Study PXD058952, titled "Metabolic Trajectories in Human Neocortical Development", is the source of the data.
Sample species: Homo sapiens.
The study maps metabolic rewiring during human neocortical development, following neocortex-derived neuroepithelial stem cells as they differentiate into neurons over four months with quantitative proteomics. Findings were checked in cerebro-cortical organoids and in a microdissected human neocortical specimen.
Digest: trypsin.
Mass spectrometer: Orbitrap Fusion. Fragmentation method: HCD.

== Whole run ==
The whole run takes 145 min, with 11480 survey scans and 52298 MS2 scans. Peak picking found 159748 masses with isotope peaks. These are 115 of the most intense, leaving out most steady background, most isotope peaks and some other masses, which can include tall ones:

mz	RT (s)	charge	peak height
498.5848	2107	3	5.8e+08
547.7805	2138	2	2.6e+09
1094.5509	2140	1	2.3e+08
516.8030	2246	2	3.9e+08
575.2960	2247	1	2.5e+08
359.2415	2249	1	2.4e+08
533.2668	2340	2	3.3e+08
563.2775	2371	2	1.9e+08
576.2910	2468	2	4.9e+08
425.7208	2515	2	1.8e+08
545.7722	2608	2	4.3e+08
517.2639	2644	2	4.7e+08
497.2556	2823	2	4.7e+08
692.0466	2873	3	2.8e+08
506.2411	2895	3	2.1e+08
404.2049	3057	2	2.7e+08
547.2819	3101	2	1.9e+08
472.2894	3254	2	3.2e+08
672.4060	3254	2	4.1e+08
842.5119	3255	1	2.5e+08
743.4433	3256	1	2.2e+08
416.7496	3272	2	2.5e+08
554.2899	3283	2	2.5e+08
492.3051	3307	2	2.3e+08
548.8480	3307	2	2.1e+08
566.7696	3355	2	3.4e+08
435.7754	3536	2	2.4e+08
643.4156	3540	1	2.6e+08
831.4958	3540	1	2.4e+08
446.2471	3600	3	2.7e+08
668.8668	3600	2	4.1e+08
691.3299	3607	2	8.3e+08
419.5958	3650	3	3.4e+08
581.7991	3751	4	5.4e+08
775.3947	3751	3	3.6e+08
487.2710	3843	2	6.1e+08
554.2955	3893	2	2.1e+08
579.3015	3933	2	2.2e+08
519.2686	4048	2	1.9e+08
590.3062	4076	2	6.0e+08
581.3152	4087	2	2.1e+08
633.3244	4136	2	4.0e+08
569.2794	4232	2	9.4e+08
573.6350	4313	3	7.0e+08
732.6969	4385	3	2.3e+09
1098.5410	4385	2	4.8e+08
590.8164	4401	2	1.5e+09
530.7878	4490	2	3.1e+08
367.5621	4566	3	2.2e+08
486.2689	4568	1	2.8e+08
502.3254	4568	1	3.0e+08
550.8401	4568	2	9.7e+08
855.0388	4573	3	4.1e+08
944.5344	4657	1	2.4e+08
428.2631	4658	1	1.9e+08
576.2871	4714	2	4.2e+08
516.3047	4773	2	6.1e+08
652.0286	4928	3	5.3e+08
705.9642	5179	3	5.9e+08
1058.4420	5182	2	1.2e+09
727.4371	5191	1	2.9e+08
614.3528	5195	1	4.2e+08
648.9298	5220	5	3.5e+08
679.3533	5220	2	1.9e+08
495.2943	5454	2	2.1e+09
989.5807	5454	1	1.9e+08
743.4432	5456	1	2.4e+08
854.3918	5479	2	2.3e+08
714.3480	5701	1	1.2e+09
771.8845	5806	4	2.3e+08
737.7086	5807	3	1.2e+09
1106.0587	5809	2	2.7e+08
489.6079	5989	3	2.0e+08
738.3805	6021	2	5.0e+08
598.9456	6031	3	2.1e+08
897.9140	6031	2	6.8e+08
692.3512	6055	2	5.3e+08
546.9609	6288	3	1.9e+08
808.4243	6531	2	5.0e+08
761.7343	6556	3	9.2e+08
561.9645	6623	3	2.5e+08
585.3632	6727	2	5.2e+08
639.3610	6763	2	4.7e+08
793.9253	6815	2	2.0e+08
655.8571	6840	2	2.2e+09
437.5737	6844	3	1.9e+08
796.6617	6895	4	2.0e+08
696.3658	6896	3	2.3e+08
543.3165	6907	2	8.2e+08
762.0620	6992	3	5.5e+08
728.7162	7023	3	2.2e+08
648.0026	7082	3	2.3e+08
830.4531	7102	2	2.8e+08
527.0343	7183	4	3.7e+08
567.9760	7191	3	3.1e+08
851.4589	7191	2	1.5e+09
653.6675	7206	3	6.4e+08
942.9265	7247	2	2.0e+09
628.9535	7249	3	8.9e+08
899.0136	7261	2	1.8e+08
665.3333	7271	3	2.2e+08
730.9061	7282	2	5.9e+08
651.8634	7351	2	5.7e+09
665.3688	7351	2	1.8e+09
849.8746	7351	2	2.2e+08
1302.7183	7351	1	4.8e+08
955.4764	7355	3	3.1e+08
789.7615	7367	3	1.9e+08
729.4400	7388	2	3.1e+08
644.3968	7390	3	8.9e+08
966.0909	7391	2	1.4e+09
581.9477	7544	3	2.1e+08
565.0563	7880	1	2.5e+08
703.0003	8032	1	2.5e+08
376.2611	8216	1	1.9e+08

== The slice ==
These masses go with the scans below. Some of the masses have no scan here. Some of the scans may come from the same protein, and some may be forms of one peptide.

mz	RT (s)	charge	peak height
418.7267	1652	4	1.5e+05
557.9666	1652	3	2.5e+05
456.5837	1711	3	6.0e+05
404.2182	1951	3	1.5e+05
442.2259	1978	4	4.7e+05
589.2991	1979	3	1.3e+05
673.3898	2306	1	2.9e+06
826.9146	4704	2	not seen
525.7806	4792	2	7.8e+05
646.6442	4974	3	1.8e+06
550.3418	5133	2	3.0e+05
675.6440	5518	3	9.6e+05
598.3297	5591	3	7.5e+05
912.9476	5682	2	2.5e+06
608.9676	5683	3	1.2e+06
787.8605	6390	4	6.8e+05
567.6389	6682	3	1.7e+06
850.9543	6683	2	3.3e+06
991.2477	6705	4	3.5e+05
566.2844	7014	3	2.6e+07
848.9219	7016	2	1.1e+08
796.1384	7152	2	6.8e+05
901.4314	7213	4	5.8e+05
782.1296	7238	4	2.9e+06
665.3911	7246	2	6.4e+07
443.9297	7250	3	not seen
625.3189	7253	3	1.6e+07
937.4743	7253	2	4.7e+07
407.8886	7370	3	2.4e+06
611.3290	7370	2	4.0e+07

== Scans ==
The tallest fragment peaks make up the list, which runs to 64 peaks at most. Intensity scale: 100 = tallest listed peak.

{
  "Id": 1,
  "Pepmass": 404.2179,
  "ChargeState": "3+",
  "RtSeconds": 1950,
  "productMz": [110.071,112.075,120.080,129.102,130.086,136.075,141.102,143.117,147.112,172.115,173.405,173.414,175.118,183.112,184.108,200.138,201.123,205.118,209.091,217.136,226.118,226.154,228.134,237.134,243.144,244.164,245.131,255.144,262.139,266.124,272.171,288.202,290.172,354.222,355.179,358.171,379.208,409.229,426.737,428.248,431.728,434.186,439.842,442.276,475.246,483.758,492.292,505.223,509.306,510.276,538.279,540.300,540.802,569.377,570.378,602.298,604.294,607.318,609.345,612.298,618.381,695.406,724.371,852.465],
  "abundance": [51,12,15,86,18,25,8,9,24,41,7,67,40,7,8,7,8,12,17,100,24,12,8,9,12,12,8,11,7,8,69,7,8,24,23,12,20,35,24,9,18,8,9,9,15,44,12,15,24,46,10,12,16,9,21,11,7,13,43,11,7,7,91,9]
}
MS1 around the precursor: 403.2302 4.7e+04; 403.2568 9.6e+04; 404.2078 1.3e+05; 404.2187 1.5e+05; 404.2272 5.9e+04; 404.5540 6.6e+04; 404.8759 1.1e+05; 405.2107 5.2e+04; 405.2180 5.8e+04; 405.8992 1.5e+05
Explained peaks:
mz,ion
175.12,y1+
272.17,y2+
409.23,y3+
205.12,y3++
510.28,y4+
609.35,y5+
724.37,y6+
852.47,y7+
426.74,y7++
483.76,y8++
540.30,y9++
245.13,b2+
602.30,b5+
255.14,y2-NH3+
475.25,y8-NH3++
217.14,a2+
183.11,int VT-H2O
200.14,int IN-CO
201.12,int VT
228.13,int IN
243.14,int NK
358.17,int NKD
110.07,imm(H)
540.80,y9++ iso1
Candidate sequences: {"MINKDVTHPR": "99%"}
Protein: T-complex protein 1 subunit gamma (CCT3, P49368)

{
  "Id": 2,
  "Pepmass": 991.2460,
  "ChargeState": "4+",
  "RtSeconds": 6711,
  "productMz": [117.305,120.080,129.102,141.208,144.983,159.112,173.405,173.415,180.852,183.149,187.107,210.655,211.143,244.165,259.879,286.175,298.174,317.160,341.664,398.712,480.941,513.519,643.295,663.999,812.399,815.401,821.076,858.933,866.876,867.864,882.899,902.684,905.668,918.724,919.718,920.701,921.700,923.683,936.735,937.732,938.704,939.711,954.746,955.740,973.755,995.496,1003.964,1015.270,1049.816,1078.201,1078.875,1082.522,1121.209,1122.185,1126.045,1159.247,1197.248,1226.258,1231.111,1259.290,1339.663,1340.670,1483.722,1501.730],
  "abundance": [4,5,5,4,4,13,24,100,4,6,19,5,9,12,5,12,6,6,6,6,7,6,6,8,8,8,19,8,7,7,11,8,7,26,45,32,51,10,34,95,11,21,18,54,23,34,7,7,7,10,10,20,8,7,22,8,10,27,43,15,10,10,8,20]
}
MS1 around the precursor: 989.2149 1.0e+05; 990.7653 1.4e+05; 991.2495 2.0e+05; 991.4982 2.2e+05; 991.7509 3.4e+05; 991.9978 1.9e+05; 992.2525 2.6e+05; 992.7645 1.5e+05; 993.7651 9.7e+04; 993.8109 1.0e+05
Explained peaks:
mz,ion
244.17,y2+
1339.66,y12+
812.40,y14++
995.50,y18++
664.00,y18+++
1082.52,y20++
1126.05,y21++
1231.11,y23++
821.08,y23+++
1078.20,y31+++
1121.21,y32+++
1197.25,y34+++
1226.26,y35+++
1259.29,y36+++
187.11,b2+
286.18,b3+
1501.73,b15+
129.10,y1-H2O+
1483.72,b15-H2O+
159.11,a2+
298.17,int PLS
120.08,imm(F)
1340.67,y12+ iso1
Candidate sequences: {"SVVSDLEADDVKGSVPLSSSPPATHFPDETEITNPVPK": "90%"}
Protein: DNA topoisomerase 2-alpha (TOP2A, P11388)

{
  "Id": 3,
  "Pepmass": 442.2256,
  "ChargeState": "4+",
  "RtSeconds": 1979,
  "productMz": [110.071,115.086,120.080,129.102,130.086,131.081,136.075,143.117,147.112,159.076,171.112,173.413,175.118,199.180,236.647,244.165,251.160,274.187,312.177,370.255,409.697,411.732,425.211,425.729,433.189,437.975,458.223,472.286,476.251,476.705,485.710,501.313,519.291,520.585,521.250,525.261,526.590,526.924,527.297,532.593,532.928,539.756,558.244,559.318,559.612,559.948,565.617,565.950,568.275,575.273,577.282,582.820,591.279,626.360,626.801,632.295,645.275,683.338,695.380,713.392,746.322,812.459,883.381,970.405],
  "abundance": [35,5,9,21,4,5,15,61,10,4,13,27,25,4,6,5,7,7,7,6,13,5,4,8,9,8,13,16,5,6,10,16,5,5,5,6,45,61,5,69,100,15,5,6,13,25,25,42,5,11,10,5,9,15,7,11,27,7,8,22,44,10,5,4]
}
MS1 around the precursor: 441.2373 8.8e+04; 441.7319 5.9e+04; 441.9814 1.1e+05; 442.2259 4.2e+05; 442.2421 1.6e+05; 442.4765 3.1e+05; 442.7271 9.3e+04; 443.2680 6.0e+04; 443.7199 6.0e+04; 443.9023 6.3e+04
Explained peaks:
mz,ion
175.12,y1+
312.18,y2+
558.24,y4+
645.28,y5+
746.32,y6+
883.38,y7+
970.41,y8+
485.71,y8++
532.59,y14+++
565.62,y15+++
171.11,b2+
626.36,b6+
433.19,y7-H2O++
476.71,y8-H2O++
143.12,a2+
425.21,int VSHT
110.07,imm(H)
532.93,y14+++ iso1
565.95,y15+++ iso1
Candidate sequences: {"AVGRLEAVSHTSDMHR": "99%"}
Protein: Adenylyl cyclase-associated protein 1 (CAP1, Q01518)

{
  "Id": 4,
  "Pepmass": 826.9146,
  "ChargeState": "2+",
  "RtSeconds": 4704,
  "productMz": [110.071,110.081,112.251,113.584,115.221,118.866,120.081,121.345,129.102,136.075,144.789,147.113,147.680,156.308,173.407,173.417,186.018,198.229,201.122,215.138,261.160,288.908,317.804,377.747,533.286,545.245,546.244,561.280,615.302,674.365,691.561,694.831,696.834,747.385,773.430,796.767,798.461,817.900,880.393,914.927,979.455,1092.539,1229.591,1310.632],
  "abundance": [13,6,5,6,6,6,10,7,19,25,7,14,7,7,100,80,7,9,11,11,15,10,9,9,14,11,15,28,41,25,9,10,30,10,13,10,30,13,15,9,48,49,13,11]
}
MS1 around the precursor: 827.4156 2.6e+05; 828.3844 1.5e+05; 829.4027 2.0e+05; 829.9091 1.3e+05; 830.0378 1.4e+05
Explained peaks:
mz,ion
147.11,y1+
880.39,y8+
979.46,y9+
1092.54,y10+
1229.59,y11+
615.30,y11++
696.83,y12++
261.16,b2+
561.28,b4+
674.37,b5+
773.43,b6+
129.10,y1-H2O+
533.29,a4+
817.90,p-H2O++
110.07,imm(H)
120.08,imm(F)
136.08,imm(Y)
Candidate sequences: {"LFYHIVDSDEVSTK": "90%"}
Protein: Structural maintenance of chromosomes protein 3 (SMC3, Q9UQE7)

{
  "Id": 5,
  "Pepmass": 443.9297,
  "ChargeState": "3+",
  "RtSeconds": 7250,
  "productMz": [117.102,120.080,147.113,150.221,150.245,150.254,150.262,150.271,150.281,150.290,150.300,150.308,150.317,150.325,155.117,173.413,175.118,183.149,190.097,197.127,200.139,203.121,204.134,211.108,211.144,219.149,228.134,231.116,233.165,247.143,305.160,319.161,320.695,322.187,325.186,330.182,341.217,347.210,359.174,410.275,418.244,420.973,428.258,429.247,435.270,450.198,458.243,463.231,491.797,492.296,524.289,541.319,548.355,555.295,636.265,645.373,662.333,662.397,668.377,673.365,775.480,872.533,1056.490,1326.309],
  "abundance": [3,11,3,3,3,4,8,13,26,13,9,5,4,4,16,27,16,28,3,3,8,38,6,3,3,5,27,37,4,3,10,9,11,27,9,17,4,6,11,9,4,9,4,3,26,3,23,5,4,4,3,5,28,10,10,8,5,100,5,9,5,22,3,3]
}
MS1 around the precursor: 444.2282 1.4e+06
Explained peaks:
mz,ion
175.12,y1+
322.19,y2+
435.27,y3+
548.36,y4+
662.40,y5+
775.48,y6+
872.53,y7+
231.12,b2+
330.18,b3+
458.24,b4+
555.30,b5+
668.38,b6+
305.16,y2-NH3+
418.24,y3-NH3+
645.37,y5-NH3+
428.26,y7-NH3++
203.12,a2+
183.15,int PI-CO
200.14,int VQ-CO
211.14,int PI
228.13,int VQ
325.19,int VQP
341.22,int INL
359.17,int MVQ
120.08,imm(F)
Candidate sequences: {"VMVQPINLIFR": "99%"}
Protein: Small nuclear ribonucleoprotein E (SNRPE, P62304)

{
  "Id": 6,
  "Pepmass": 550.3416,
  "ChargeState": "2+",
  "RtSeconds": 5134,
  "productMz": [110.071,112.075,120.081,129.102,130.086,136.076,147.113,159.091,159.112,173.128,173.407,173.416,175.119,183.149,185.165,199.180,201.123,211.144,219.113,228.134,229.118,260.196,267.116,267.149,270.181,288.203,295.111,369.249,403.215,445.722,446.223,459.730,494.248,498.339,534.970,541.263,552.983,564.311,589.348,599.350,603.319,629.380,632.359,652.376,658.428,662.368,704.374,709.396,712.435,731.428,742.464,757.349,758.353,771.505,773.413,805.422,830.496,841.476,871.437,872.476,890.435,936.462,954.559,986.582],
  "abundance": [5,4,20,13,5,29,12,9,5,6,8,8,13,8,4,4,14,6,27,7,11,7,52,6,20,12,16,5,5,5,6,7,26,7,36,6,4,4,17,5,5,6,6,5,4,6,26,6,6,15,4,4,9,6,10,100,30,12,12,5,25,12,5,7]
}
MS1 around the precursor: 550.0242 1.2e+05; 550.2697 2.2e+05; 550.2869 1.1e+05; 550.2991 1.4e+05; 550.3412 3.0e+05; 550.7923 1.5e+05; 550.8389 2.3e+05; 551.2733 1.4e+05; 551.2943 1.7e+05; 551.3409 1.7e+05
Explained peaks:
mz,ion
147.11,y1+
632.36,y6+
731.43,y7+
830.50,y8+
986.58,y9+
270.18,b2+
369.25,b3+
129.10,y1-H2O+
130.09,y1-NH3+
Candidate sequences: {"LK(fo)VVDVIGTK": "40%", "another sequence or form": "60%"}
Protein: cAMP-dependent protein kinase type II-beta regulatory subunit (PRKAR2B, P31323), if the peptide is right

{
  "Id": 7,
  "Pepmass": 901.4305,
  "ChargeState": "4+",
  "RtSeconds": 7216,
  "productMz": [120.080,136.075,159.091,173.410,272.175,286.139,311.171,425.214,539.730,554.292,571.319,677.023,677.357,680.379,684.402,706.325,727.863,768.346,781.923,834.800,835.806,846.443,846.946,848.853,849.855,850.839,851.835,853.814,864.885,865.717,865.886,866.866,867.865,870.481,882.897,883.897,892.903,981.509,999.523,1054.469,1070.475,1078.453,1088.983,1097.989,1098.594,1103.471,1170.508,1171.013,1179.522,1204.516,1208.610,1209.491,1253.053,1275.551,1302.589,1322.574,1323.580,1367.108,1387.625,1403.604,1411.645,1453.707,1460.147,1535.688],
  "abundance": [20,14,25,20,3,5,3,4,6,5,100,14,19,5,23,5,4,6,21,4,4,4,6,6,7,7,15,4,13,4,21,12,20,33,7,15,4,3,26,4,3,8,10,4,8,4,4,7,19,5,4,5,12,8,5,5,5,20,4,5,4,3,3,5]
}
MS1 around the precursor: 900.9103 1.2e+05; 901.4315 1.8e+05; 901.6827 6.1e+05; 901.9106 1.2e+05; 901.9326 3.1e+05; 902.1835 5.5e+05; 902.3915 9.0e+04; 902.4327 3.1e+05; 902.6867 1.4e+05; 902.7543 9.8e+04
Explained peaks:
mz,ion
571.32,y5+
684.40,y6+
870.48,y7+
999.52,y8+
1098.59,y9+
706.33,b6+
1078.45,b9+
539.73,b9++
1209.49,b10+
1322.57,b11+
1535.69,b13+
768.35,b13++
1054.47,b18++
1097.99,b19++
1179.52,b20++
1253.05,b21++
1302.59,b22++
1367.11,b23++
1460.15,b24++
554.29,y5-NH3+
981.51,y8-H2O+
1088.98,b19-H2O++
1170.51,b20-H2O++
1171.01,b20-NH3++
425.21,int PNNV
120.08,imm(F)
136.08,imm(Y)
159.09,imm(W)
1323.58,b11+ iso1
Candidate sequences: {"MSMKEVDEQMLNVQN(deam)KNSSYFVEWIPNNVK": "45%", "MSMKEVDEQMLNVQNKN(deam)SSYFVEWIPNNVK": "40%", "MSMKEVDEQMLNVQ(deam)NKNSSYFVEWIPNNVK": "5%"}
Too few site-determining ions to place the modification firmly.
Protein: Tubulin beta-4B chain (TUBB4B, P68371) (or a close relative)

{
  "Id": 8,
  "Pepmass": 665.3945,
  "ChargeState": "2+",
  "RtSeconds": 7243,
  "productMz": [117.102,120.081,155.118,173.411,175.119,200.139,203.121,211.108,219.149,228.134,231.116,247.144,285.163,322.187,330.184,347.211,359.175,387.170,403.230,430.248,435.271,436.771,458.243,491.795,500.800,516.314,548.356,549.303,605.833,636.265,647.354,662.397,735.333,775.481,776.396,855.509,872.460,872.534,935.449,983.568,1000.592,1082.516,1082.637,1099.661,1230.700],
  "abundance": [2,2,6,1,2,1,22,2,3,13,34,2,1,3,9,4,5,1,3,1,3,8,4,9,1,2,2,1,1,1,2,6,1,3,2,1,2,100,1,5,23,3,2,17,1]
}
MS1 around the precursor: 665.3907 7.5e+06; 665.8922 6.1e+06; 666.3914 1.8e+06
The same neutral mass as scan 5, in a different charge state and at about the same time. Recurring here: scan 5's b4+, y1+, y2+, y3+, y4+, y5+, y6+ and y7+.
Explained peaks:
mz,ion
175.12,y1+
322.19,y2+
435.27,y3+
548.36,y4+
662.40,y5+
775.48,y6+
872.53,y7+
436.77,y7++
1000.59,y8+
500.80,y8++
1099.66,y9+
1230.70,y10+
231.12,b2+
330.18,b3+
458.24,b4+
855.51,y7-NH3+
983.57,y8-NH3+
1082.64,y9-NH3+
203.12,a2+
430.25,a4+
200.14,int VQ-CO
228.13,int VQ
359.18,int MVQ
120.08,imm(F)
Candidate sequences: {"VMVQPINLIFR": "99%"}
Protein: Small nuclear ribonucleoprotein E (SNRPE, P62304)

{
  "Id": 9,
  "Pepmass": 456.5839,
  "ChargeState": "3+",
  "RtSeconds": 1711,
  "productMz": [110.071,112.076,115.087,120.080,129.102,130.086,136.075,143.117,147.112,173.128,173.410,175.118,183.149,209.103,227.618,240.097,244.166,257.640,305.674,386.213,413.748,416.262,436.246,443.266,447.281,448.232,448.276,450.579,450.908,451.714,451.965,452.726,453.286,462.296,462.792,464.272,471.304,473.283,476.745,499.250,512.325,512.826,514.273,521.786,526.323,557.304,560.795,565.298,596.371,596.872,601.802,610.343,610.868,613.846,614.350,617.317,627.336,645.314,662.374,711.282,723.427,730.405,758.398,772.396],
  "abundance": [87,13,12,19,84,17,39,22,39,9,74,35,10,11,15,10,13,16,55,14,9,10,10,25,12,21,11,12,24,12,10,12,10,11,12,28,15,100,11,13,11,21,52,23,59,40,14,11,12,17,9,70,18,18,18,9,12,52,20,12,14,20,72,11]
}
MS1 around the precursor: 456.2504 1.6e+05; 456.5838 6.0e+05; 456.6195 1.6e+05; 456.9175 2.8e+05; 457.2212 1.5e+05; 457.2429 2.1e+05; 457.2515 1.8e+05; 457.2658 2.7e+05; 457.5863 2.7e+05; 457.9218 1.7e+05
Explained peaks:
mz,ion
175.12,y1+
416.26,y3+
473.28,y4+
610.34,y5+
305.67,y5++
723.43,y6+
386.21,b3+
514.27,b4+
257.64,b4++
645.31,b5+
758.40,b6+
448.23,b7++
476.75,b8++
617.32,a5+
730.41,a6+
450.58,p-H2O+++
450.91,p-NH3+++
110.07,imm(H)
Candidate sequences: {"RTQQMLHGLQR": "99%"}
Protein: Double-strand-break repair protein rad21 homolog (RAD21, O60216)

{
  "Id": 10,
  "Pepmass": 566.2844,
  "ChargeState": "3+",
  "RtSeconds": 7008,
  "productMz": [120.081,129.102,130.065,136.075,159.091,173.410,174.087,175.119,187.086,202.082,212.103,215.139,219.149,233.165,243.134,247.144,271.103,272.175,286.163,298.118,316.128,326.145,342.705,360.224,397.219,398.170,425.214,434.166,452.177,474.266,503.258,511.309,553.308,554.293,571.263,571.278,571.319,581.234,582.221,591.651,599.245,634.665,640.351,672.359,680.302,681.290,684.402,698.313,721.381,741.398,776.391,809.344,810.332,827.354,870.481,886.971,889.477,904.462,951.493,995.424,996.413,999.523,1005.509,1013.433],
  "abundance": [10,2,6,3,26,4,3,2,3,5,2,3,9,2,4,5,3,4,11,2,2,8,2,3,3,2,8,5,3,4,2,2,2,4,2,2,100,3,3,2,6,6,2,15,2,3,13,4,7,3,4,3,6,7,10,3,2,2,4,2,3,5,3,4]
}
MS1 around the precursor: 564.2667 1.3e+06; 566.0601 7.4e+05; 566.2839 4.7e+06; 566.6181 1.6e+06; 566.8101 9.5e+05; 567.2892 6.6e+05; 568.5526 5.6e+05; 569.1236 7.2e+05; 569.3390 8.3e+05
Explained peaks:
mz,ion
360.22,y3+
474.27,y4+
571.32,y5+
286.16,y5++
684.40,y6+
342.71,y6++
870.48,y7+
999.52,y8+
202.08,b2+
452.18,b4+
599.25,b5+
698.31,b6+
827.35,b7+
1013.43,b8+
129.10,y1-H2O+
554.29,y5-NH3+
271.10,b3-H2O+
434.17,b4-H2O+
581.23,b5-H2O+
582.22,b5-NH3+
680.30,b6-H2O+
681.29,b6-NH3+
809.34,b7-H2O+
810.33,b7-NH3+
995.42,b8-H2O+
996.41,b8-NH3+
174.09,a2+
212.10,int PN
298.12,int EW-H2O
316.13,int EW
326.15,int PNN
398.17,int SYF
425.21,int PNNV
120.08,imm(F)
136.08,imm(Y)
159.09,imm(W)
Candidate sequences: {"NSSYFVEWIPNNVK": "99%"}
Protein: Tubulin beta-4B chain (TUBB4B, P68371) (or a close relative)
Probably mixed in: VFLENVIRDAVTYTEHAKR (4+), giving y1+ 175.12, b2+ 247.14, y4+ 511.31, y5+ 640.35, y6+ 741.40, y7+ 904.46, y8+ 1005.51

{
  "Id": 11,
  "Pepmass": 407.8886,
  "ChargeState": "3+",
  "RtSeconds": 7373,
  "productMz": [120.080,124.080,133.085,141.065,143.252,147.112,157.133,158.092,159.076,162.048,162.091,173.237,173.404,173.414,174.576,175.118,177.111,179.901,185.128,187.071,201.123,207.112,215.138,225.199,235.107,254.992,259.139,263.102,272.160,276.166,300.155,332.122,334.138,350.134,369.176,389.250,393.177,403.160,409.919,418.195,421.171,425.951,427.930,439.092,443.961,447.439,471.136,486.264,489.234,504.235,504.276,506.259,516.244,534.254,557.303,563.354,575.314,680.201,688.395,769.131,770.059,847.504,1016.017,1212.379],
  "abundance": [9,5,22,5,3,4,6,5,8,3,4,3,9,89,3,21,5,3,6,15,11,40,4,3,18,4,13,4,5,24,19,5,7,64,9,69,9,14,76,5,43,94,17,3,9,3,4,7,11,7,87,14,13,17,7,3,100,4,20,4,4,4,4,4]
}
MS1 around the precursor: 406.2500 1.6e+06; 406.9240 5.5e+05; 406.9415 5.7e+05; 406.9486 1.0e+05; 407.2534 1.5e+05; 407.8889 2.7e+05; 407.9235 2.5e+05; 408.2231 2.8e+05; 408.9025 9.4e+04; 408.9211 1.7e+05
Explained peaks:
mz,ion
175.12,y1+
276.17,y2+
389.25,y3+
504.28,y4+
575.31,y5+
688.40,y6+
235.11,b2+
350.13,b3+
421.17,b4+
534.25,b5+
158.09,y1-NH3+
259.14,y2-NH3+
486.26,y4-H2O+
557.30,y5-H2O+
332.12,b3-H2O+
403.16,b4-H2O+
516.24,b5-H2O+
207.11,a2+
393.18,a4+
506.26,a5+
157.13,int AL-CO
159.08,int DA-CO
185.13,int AL
187.07,int DA
215.14,int LT
263.10,int FD
300.16,int DAL
334.14,int FDA
120.08,imm(F)
Candidate sequences: {"SFDALLADLTR": "99%"}
Protein: Neuronal migration protein doublecortin (DCX, O43602)

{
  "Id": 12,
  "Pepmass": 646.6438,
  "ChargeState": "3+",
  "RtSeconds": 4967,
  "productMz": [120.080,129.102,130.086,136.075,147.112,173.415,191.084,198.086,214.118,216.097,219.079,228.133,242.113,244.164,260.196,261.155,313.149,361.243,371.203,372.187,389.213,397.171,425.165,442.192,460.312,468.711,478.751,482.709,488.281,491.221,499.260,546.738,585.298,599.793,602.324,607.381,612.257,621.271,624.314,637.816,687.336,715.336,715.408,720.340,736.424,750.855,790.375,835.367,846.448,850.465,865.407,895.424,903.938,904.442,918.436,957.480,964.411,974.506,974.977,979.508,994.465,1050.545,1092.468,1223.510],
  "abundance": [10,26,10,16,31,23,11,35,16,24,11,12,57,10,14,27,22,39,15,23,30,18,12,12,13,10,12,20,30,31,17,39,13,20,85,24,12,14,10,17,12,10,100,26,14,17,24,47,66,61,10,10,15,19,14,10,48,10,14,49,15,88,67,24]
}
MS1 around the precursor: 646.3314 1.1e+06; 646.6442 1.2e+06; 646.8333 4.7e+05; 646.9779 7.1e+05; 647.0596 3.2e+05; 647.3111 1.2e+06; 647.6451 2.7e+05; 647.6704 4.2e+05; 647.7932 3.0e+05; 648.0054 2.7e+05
Explained peaks:
mz,ion
147.11,y1+
261.16,y2+
389.21,y3+
488.28,y4+
602.32,y5+
715.41,y6+
846.45,y7+
974.51,y8+
903.94,y15++
219.08,b2+
621.27,b5+
720.34,b6+
835.37,b7+
964.41,b8+
482.71,b8++
1092.47,b9+
546.74,b9++
1223.51,b10+
612.26,b10++
129.10,y1-H2O+
130.09,y1-NH3+
371.20,y3-H2O+
372.19,y3-NH3+
585.30,y5-NH3+
957.48,y8-NH3+
715.34,y12-NH3++
895.42,y15-NH3++
191.08,a2+
214.12,int NV
228.13,int LN
904.44,y15++ iso1
Candidate sequences: {"MSMK(me)EVDEQMLNVQNK": "75%", "MSMKE(me)VDEQMLNVQNK": "10%"}
Too few site-determining ions to place the modification firmly.
Protein: Tubulin beta-4B chain (TUBB4B, P68371) (or a close relative)

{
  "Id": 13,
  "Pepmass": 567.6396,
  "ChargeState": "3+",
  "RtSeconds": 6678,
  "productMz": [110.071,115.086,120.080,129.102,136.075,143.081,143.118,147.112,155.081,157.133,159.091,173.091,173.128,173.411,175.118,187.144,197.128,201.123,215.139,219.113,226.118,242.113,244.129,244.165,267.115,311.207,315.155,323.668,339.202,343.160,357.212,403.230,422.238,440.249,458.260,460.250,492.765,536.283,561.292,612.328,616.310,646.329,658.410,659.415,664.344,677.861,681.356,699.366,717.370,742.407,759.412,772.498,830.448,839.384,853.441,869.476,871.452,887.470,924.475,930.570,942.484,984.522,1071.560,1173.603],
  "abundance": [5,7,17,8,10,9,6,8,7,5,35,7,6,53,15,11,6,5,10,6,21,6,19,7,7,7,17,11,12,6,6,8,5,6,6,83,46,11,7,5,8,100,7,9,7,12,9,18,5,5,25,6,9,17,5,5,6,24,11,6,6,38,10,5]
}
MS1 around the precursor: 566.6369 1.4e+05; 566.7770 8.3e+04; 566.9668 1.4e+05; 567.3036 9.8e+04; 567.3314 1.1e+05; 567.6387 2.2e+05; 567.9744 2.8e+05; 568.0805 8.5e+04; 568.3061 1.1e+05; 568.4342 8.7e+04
Explained peaks:
mz,ion
175.12,y1+
403.23,y3+
460.25,y4+
646.33,y5+
323.67,y5++
759.41,y6+
830.45,y7+
887.47,y8+
984.52,y9+
492.77,y9++
1071.56,y10+
536.28,y10++
143.08,b2+
244.13,b3+
357.21,b4+
458.26,b5+
717.37,b8+
871.45,b10+
942.48,b11+
315.16,y5-NH3++
226.12,b3-H2O+
339.20,b4-H2O+
440.25,b5-H2O+
612.33,b7-H2O+
699.37,b8-H2O+
853.44,b10-H2O+
924.48,b11-H2O+
115.09,a2+
155.08,int PG
173.09,int AT
187.14,int TI-CO
197.13,int TI-H2O
215.14,int TI
242.11,int SPG
343.16,int TSPG
159.09,imm(W)
Candidate sequences: {"AATITATSPGALWGLDR": "99%"}
Protein: cAMP-dependent protein kinase type II-beta regulatory subunit (PRKAR2B, P31323)

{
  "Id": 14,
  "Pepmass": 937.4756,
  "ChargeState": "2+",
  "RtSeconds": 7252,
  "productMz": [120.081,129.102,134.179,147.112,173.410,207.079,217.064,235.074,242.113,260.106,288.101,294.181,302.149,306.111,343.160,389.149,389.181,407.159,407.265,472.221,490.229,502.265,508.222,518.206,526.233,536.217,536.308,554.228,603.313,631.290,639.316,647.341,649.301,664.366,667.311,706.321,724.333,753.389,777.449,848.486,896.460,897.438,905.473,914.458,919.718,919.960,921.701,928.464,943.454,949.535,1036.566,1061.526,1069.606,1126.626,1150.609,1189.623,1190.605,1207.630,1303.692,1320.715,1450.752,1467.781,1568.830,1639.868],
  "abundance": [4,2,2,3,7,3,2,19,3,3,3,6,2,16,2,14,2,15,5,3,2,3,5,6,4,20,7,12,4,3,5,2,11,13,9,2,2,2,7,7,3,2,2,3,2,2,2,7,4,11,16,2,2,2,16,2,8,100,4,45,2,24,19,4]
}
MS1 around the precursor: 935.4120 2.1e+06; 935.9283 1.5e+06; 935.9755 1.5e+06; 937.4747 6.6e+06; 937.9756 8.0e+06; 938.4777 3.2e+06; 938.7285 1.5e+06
Explained peaks:
mz,ion
147.11,y1+
294.18,y2+
407.27,y3+
536.31,y4+
664.37,y5+
777.45,y6+
848.49,y7+
949.54,y8+
1036.57,y9+
1150.61,y10+
1207.63,y11+
1320.72,y12+
1467.78,y13+
1568.83,y14+
1639.87,y15+
235.07,b2+
306.11,b3+
407.16,b4+
554.23,b5+
667.31,b6+
724.33,b7+
129.10,y1-H2O+
647.34,y5-NH3+
1189.62,y11-H2O+
1190.61,y11-NH3+
1303.69,y12-NH3+
1450.75,y13-NH3+
217.06,b2-H2O+
242.11,b3-CH4SO+
288.10,b3-H2O+
343.16,b4-CH4SO+
389.15,b4-H2O+
490.23,b5-CH4SO+
536.22,b5-H2O+
603.31,b6-CH4SO+
649.30,b6-H2O+
706.32,b7-H2O+
207.08,a2+
526.23,a5+
639.32,a6+
905.47,p-CH4SO++
928.46,p-H2O++
120.08,imm(F)
Candidate sequences: {"M(ox)SATFIGNSTAIQELFK": "99%"}
Protein: Tubulin beta-4B chain (TUBB4B, P68371) (or a close relative)

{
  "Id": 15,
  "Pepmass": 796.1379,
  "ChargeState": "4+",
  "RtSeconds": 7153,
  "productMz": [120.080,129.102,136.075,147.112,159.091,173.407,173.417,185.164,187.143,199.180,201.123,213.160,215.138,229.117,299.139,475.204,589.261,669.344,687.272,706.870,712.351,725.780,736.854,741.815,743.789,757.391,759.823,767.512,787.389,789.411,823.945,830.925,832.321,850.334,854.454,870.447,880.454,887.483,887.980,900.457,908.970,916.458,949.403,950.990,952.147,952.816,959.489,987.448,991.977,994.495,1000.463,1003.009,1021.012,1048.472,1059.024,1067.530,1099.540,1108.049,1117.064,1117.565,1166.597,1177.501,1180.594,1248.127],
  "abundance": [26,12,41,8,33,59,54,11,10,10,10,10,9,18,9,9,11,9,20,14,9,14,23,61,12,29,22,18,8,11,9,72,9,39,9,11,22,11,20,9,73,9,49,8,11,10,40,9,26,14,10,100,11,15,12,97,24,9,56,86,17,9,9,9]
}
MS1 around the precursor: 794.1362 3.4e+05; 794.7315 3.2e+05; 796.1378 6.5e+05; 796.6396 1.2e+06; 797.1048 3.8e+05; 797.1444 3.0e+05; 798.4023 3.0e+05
Explained peaks:
mz,ion
147.11,y1+
706.87,y14++
757.39,y15++
830.93,y16++
880.45,y17++
908.97,y18++
959.49,y19++
1003.01,y20++
1067.53,y21++
1117.06,y22++
1166.60,y23++
1248.13,y24++
687.27,b7+
850.33,b8+
949.40,b9+
1048.47,b10+
1177.50,b11+
129.10,y1-H2O+
201.12,y2-NH3+
900.46,y18-NH3++
994.50,y20-NH3++
1059.02,y21-NH3++
1108.05,y22-H2O++
832.32,b8-H2O+
229.12,int VE
120.08,imm(F)
136.08,imm(Y)
159.09,imm(W)
1117.57,y22++ iso1
Candidate sequences: {"WGDAGAEYVVESTGVFTTMEK(me)AGAHLQGGAK": "35%", "WGDAGAEYVVESTGVFTTME(me)KAGAHLQGGAK": "5%", "another sequence or form": "60%"}
Too few site-determining ions to place the modification firmly.
Protein: Glyceraldehyde-3-phosphate dehydrogenase (GAPDH, P04406), if the peptide is right

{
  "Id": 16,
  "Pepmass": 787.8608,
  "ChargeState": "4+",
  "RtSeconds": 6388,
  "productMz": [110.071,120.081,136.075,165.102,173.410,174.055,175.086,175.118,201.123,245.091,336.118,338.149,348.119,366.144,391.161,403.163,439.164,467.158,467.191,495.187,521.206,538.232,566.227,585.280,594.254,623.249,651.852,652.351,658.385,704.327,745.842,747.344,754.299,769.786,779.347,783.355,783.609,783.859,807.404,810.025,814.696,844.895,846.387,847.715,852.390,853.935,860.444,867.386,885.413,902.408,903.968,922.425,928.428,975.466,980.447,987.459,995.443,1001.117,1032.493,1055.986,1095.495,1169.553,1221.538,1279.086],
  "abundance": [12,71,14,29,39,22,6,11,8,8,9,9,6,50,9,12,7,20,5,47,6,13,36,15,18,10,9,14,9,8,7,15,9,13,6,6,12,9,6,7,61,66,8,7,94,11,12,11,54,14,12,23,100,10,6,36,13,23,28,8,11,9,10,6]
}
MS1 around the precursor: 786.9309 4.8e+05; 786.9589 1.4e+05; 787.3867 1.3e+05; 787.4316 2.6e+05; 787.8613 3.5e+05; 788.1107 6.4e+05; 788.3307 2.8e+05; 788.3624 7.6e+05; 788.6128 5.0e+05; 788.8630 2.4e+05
Explained peaks:
mz,ion
175.12,y1+
658.39,y5+
860.44,y7+
975.47,y8+
1032.49,y9+
1169.55,y10+
585.28,y10++
745.84,y13++
844.90,y15++
902.41,y16++
987.46,y18++
1055.99,y19++
704.33,y19+++
747.34,y20+++
1221.54,y22++
814.70,y22+++
852.39,y23+++
885.41,y24+++
928.43,y25+++
1001.12,y26+++
366.14,b2+
495.19,b3+
594.25,b4+
779.35,b13++
338.15,a2+
467.19,a3+
783.36,p-H2O++++
201.12,int IS
348.12,int W(diox)E
110.07,imm(H)
120.08,imm(F)
136.08,imm(Y)
783.61,p-H2O++++ iso1
783.86,p-H2O++++ iso2
Candidate sequences: {"FW(diox)EVISDEHGIDPTGTYHGDSDLQLER": "90%"}
Protein: Tubulin beta-4B chain (TUBB4B, P68371) (or a close relative)

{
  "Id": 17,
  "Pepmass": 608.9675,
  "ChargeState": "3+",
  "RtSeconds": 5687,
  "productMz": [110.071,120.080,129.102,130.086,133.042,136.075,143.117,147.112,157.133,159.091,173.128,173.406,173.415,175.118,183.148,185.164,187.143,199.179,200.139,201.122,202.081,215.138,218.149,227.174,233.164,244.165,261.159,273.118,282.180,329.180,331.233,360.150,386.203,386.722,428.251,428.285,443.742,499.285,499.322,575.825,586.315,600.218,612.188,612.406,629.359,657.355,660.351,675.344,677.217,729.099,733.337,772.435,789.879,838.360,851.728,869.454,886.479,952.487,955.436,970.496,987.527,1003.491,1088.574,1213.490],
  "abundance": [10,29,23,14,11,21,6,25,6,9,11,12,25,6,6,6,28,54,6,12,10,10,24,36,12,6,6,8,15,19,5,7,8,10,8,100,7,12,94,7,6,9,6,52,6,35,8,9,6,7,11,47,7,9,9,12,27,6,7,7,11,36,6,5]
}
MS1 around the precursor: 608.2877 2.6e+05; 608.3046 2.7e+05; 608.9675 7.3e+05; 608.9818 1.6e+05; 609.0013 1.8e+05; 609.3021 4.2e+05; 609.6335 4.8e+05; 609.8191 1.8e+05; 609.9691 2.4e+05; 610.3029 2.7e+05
Explained peaks:
mz,ion
147.11,y1+
218.15,y2+
331.23,y3+
428.29,y4+
499.32,y5+
612.41,y6+
772.44,y7+
386.72,y7++
886.48,y8+
443.74,y8++
987.53,y9+
1088.57,y10+
227.17,b2+
428.25,b4+
499.29,b5+
586.32,b6+
838.36,b8+
129.10,y1-H2O+
130.09,y1-NH3+
200.14,y2-H2O+
201.12,y2-NH3+
869.45,y8-NH3+
970.50,y9-NH3+
199.18,a2+
202.08,int SN
273.12,int SNA
282.18,int LAP
360.15,int SNAS
386.20,int ISNA
133.04,imm(C(cam))
Candidate sequences: {"IISNASC(triox)TTNC(cam)LAPLAK": "90%"}
Protein: Glyceraldehyde-3-phosphate dehydrogenase (GAPDH, P04406)

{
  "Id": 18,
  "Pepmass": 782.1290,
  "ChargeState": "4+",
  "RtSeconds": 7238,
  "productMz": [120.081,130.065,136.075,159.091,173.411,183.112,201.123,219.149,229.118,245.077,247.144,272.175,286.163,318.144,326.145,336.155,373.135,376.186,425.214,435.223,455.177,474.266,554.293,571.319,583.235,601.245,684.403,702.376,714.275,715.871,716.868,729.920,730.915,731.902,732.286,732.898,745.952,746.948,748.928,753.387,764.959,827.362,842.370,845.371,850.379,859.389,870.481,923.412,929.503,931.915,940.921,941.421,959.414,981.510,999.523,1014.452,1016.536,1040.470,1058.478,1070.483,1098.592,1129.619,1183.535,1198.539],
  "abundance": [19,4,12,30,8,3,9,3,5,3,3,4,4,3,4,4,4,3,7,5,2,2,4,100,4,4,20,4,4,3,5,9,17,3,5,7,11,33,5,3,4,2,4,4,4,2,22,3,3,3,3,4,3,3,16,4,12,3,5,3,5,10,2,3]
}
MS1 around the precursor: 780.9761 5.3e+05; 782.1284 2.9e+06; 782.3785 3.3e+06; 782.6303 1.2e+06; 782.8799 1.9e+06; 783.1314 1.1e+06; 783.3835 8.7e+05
Explained peaks:
mz,ion
474.27,y4+
571.32,y5+
286.16,y5++
684.40,y6+
870.48,y7+
999.52,y8+
1098.59,y9+
229.12,b2+
601.25,b5+
732.29,b6+
845.37,b7+
959.41,b8+
1058.48,b9+
859.39,b15++
940.92,b16++
1014.45,b17++
554.29,y5-NH3+
981.51,y8-H2O+
455.18,b4-H2O+
583.24,b5-H2O+
714.28,b6-H2O+
827.36,b7-H2O+
1040.47,b9-H2O+
850.38,b15-H2O++
931.92,b16-H2O++
201.12,a2+
219.15,int FV-CO
245.08,int DE
247.14,int FV
326.15,int PNN
373.14,int DEQ
376.19,int FVE
425.21,int PNNV
120.08,imm(F)
136.08,imm(Y)
159.09,imm(W)
941.42,b16++ iso1
Candidate sequences: {"EVDEQMLNVQNKN(deam)SSYFVEWIPNNVK": "45%", "EVDEQMLNVQN(deam)KNSSYFVEWIPNNVK": "40%", "EVDEQMLNVQ(deam)NKNSSYFVEWIPNNVK": "5%"}
Too few site-determining ions to place the modification firmly.
Protein: Tubulin beta-4B chain (TUBB4B, P68371) (or a close relative)

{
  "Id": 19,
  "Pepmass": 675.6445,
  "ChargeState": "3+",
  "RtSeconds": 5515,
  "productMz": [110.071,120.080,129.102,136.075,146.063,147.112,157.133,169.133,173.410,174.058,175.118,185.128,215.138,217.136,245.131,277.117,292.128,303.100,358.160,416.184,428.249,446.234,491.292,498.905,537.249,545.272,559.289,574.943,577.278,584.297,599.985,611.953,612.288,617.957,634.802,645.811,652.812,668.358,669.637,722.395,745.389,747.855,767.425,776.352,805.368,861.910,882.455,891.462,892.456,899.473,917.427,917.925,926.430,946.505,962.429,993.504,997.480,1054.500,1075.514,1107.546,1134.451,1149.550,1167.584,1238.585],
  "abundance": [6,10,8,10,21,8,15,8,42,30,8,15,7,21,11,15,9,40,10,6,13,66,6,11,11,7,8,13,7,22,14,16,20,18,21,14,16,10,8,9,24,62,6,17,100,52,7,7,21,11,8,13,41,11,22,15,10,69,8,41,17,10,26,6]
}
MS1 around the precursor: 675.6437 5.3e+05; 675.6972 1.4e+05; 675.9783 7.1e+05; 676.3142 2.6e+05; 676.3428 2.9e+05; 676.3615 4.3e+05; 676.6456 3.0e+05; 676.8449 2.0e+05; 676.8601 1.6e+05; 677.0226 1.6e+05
Explained peaks:
mz,ion
175.12,y1+
491.29,y4+
891.46,y7+
446.23,y7++
577.28,y9++
645.81,y10++
747.86,y12++
805.37,y13++
537.25,y13+++
861.91,y14++
574.94,y14+++
926.43,y15++
617.96,y15+++
174.06,b1+
303.10,b2+
416.18,b3+
1134.45,b9+
745.39,y6-NH3+
917.43,y15-H2O++
917.93,y15-NH3++
146.06,a1+
669.64,p-H2O+++
358.16,int ELD
110.07,imm(H)
120.08,imm(F)
Candidate sequences: {"(ac)-MELDFGHFDERDKTSR": "99%"}
Protein: Neuronal migration protein doublecortin (DCX, O43602)

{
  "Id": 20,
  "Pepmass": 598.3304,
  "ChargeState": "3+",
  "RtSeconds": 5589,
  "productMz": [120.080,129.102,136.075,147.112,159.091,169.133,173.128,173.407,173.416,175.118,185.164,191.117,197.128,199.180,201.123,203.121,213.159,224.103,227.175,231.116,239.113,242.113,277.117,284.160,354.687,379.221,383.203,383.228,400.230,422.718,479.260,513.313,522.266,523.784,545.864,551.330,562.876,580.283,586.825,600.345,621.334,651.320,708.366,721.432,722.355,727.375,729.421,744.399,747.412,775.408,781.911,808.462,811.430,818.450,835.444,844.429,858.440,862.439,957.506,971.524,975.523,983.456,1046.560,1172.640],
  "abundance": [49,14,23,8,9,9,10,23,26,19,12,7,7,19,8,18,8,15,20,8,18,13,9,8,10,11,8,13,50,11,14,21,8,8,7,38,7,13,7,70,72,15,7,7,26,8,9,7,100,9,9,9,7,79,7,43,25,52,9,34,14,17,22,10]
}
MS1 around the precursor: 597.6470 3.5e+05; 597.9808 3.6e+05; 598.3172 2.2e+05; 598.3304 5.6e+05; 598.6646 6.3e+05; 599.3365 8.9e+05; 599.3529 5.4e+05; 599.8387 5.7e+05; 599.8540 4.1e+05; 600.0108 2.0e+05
Explained peaks:
mz,ion
175.12,y1+
400.23,y3+
513.31,y4+
600.35,y5+
747.41,y6+
818.45,y7+
1172.64,y11+
586.83,y11++
239.11,b2+
522.27,b5+
621.33,b6+
775.41,b8+
862.44,b9+
975.52,b10+
1046.56,b11+
523.78,b11++
383.20,y3-NH3+
844.43,b9-H2O+
422.72,b9-H2O++
957.51,b10-H2O+
479.26,b10-H2O++
169.13,int VP-CO
173.13,int SI-CO
197.13,int VP
201.12,int SI
224.10,int PGS-H2O
242.11,int PGS
284.16,int PSV
383.23,int PSVV
120.08,imm(F)
Candidate sequences: {"THPSVVPGSIAFSLPQR": "99%"}
Protein: Vesicle-fusing ATPase (NSF, P46459)

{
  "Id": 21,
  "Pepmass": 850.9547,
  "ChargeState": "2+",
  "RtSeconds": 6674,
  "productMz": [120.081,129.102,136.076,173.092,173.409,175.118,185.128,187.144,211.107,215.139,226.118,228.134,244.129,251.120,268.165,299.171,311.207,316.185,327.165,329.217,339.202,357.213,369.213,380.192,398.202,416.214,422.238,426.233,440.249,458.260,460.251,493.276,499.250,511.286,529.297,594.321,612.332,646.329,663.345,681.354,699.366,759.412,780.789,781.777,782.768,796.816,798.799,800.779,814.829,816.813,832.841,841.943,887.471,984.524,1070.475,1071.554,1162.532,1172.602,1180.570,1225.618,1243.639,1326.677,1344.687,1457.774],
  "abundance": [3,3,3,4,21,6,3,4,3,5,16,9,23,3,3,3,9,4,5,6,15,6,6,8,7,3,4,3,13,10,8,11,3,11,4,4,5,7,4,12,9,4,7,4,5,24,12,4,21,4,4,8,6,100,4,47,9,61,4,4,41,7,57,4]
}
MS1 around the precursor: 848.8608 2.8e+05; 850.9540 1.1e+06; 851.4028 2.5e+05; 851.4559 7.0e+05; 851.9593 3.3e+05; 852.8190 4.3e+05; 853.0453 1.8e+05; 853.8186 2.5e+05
Same neutral mass as scan 13, at another charge and at about the same time. The peaks in common include scan 13's b5+, y1+, y4+, y5+, y6+, y8+, y9+ and y10+.
Explained peaks:
mz,ion
175.12,y1+
460.25,y4+
646.33,y5+
759.41,y6+
887.47,y8+
984.52,y9+
1071.55,y10+
1172.60,y11+
1243.64,y12+
1344.69,y13+
1457.77,y14+
244.13,b3+
357.21,b4+
458.26,b5+
529.30,b6+
1326.68,y13-H2O+
226.12,b3-H2O+
339.20,b4-H2O+
440.25,b5-H2O+
511.29,b6-H2O+
612.33,b7-H2O+
699.37,b8-H2O+
329.22,a4+
841.94,p-H2O++
173.09,int AT
185.13,int AL
187.14,int TI-CO
215.14,int TI
316.19,int TIT
Candidate sequences: {"AATITATSPGALWGLDR": "99%"}
Protein: cAMP-dependent protein kinase type II-beta regulatory subunit (PRKAR2B, P31323)

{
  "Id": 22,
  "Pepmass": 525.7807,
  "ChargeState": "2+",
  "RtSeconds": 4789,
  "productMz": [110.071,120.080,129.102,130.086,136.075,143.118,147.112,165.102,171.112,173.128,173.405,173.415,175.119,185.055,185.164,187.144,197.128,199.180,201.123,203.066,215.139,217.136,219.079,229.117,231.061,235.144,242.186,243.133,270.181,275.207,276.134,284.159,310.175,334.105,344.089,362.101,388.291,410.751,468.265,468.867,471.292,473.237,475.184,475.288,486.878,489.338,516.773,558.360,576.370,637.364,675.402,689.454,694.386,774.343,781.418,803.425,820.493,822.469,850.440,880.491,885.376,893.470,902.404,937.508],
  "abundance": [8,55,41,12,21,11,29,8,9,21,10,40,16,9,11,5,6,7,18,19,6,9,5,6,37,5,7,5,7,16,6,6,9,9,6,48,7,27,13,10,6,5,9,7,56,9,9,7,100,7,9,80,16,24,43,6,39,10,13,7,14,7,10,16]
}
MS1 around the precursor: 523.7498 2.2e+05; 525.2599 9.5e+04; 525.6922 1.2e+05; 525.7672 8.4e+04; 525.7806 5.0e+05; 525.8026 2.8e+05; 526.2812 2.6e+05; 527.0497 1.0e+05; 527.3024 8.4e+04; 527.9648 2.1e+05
Explained peaks:
mz,ion
147.11,y1+
275.21,y2+
388.29,y3+
489.34,y4+
576.37,y5+
689.45,y6+
820.49,y7+
410.75,y7++
468.27,y8++
231.06,b2+
362.10,b3+
475.18,b4+
129.10,y1-H2O+
130.09,y1-NH3+
558.36,y5-H2O+
344.09,b3-H2O+
203.07,a2+
334.11,a3+
516.77,p-H2O++
173.13,int IS-CO
187.14,int TL-CO
197.13,int TL-H2O
201.12,int IS
215.14,int TL
242.19,int LK
Candidate sequences: {"DDMISTLKK": "99%"}
Protein: T-complex protein 1 subunit gamma (CCT3, P49368)

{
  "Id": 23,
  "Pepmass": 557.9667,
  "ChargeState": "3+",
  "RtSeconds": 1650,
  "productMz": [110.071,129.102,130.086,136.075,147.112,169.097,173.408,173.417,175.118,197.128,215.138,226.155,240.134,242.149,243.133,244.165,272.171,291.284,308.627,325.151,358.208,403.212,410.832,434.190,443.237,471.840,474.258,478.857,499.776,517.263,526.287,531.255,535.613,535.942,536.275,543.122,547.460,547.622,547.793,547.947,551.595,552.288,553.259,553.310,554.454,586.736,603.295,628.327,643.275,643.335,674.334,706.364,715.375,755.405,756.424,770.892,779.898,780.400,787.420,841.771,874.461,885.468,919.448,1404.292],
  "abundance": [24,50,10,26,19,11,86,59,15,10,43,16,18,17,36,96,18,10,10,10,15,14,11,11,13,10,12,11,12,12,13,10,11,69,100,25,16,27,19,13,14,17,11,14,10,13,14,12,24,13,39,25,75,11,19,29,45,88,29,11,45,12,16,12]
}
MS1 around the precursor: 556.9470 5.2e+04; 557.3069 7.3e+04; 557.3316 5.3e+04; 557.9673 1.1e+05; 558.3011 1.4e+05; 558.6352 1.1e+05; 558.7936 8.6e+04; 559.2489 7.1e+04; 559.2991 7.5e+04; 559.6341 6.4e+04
Explained peaks:
mz,ion
147.11,y1+
244.17,y2+
474.26,y4+
603.30,y5+
674.33,y6+
787.42,y7+
715.38,y12++
779.90,y13++
243.13,b2+
628.33,b5+
756.42,b6+
885.47,b7+
443.24,b7++
499.78,b8++
129.10,y1-H2O+
130.09,y1-NH3+
226.16,y2-H2O+
770.89,y13-H2O++
526.29,b9-H2O++
215.14,a2+
552.29,p-NH3+++
Candidate sequences: {"IEEKQKELAETEPK": "99%"}
Protein: Structural maintenance of chromosomes protein 3 (SMC3, Q9UQE7)

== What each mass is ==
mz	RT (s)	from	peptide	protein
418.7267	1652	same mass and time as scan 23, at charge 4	IEEKQKELAETEPK	SMC3
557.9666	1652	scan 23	IEEKQKELAETEPK	SMC3
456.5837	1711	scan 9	RTQQMLHGLQR	RAD21
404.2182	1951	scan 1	MINKDVTHPR	CCT3
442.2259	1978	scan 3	AVGRLEAVSHTSDMHR	CAP1
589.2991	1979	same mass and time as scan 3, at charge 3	AVGRLEAVSHTSDMHR	CAP1
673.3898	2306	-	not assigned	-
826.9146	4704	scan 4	LFYHIVDSDEVSTK	SMC3
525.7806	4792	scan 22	DDMISTLKK	CCT3
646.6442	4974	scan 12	MSMK(me)EVDEQMLNVQNK (site uncertain)	TUBB4B (or a close relative)
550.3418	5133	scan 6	LK(fo)VVDVIGTK (only a guess)	PRKAR2B, if the peptide is right
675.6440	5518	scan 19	(ac)-MELDFGHFDERDKTSR	DCX
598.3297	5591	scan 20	THPSVVPGSIAFSLPQR	NSF
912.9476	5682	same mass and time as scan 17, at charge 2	IISNASC(triox)TTNC(cam)LAPLAK	GAPDH
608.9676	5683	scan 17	IISNASC(triox)TTNC(cam)LAPLAK	GAPDH
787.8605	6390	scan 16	FW(diox)EVISDEHGIDPTGTYHGDSDLQLER	TUBB4B (or a close relative)
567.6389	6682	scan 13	AATITATSPGALWGLDR	PRKAR2B
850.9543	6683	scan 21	AATITATSPGALWGLDR	PRKAR2B
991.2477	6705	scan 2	SVVSDLEADDVKGSVPLSSSPPATHFPDETEITNPVPK	TOP2A
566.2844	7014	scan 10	NSSYFVEWIPNNVK	TUBB4B (or a close relative)
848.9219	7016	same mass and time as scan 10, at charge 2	NSSYFVEWIPNNVK	TUBB4B (or a close relative)
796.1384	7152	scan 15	WGDAGAEYVVESTGVFTTMEK(me)AGAHLQGGAK (only a guess)	GAPDH, if the peptide is right
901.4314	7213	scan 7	MSMKEVDEQMLNVQN(deam)KNSSYFVEWIPNNVK (site uncertain)	TUBB4B (or a close relative)
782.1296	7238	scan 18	EVDEQMLNVQNKN(deam)SSYFVEWIPNNVK (site uncertain)	TUBB4B (or a close relative)
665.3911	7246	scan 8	VMVQPINLIFR	SNRPE
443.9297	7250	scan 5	VMVQPINLIFR	SNRPE
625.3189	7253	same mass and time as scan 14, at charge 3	M(ox)SATFIGNSTAIQELFK	TUBB4B (or a close relative)
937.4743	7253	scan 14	M(ox)SATFIGNSTAIQELFK	TUBB4B (or a close relative)
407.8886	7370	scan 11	SFDALLADLTR	DCX
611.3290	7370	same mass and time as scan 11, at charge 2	SFDALLADLTR	DCX

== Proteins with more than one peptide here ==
- Scans 1 and 22: 2 peptides of T-complex protein 1 subunit gamma (CCT3, P49368). These scans cover residues 131-139 and 219-228 of its 545 residues.
- Scans 4 and 23: 2 peptides of Structural maintenance of chromosomes protein 3 (SMC3, Q9UQE7). These scans cover residues 337-350 and 558-571 of its 1217 residues.
- Scans 7, 10, 12, 14, 16 and 18: 6 peptides of Tubulin beta-4B chain (TUBB4B, P68371). These scans cover residues 20-46, 321-350 and 363-379 of its 445 residues. Each could also come from a close relative.
- Scans 11 and 19: 2 peptides of Neuronal migration protein doublecortin (DCX, O43602). These scans cover residues 1-16 and 79-89 of its 365 residues.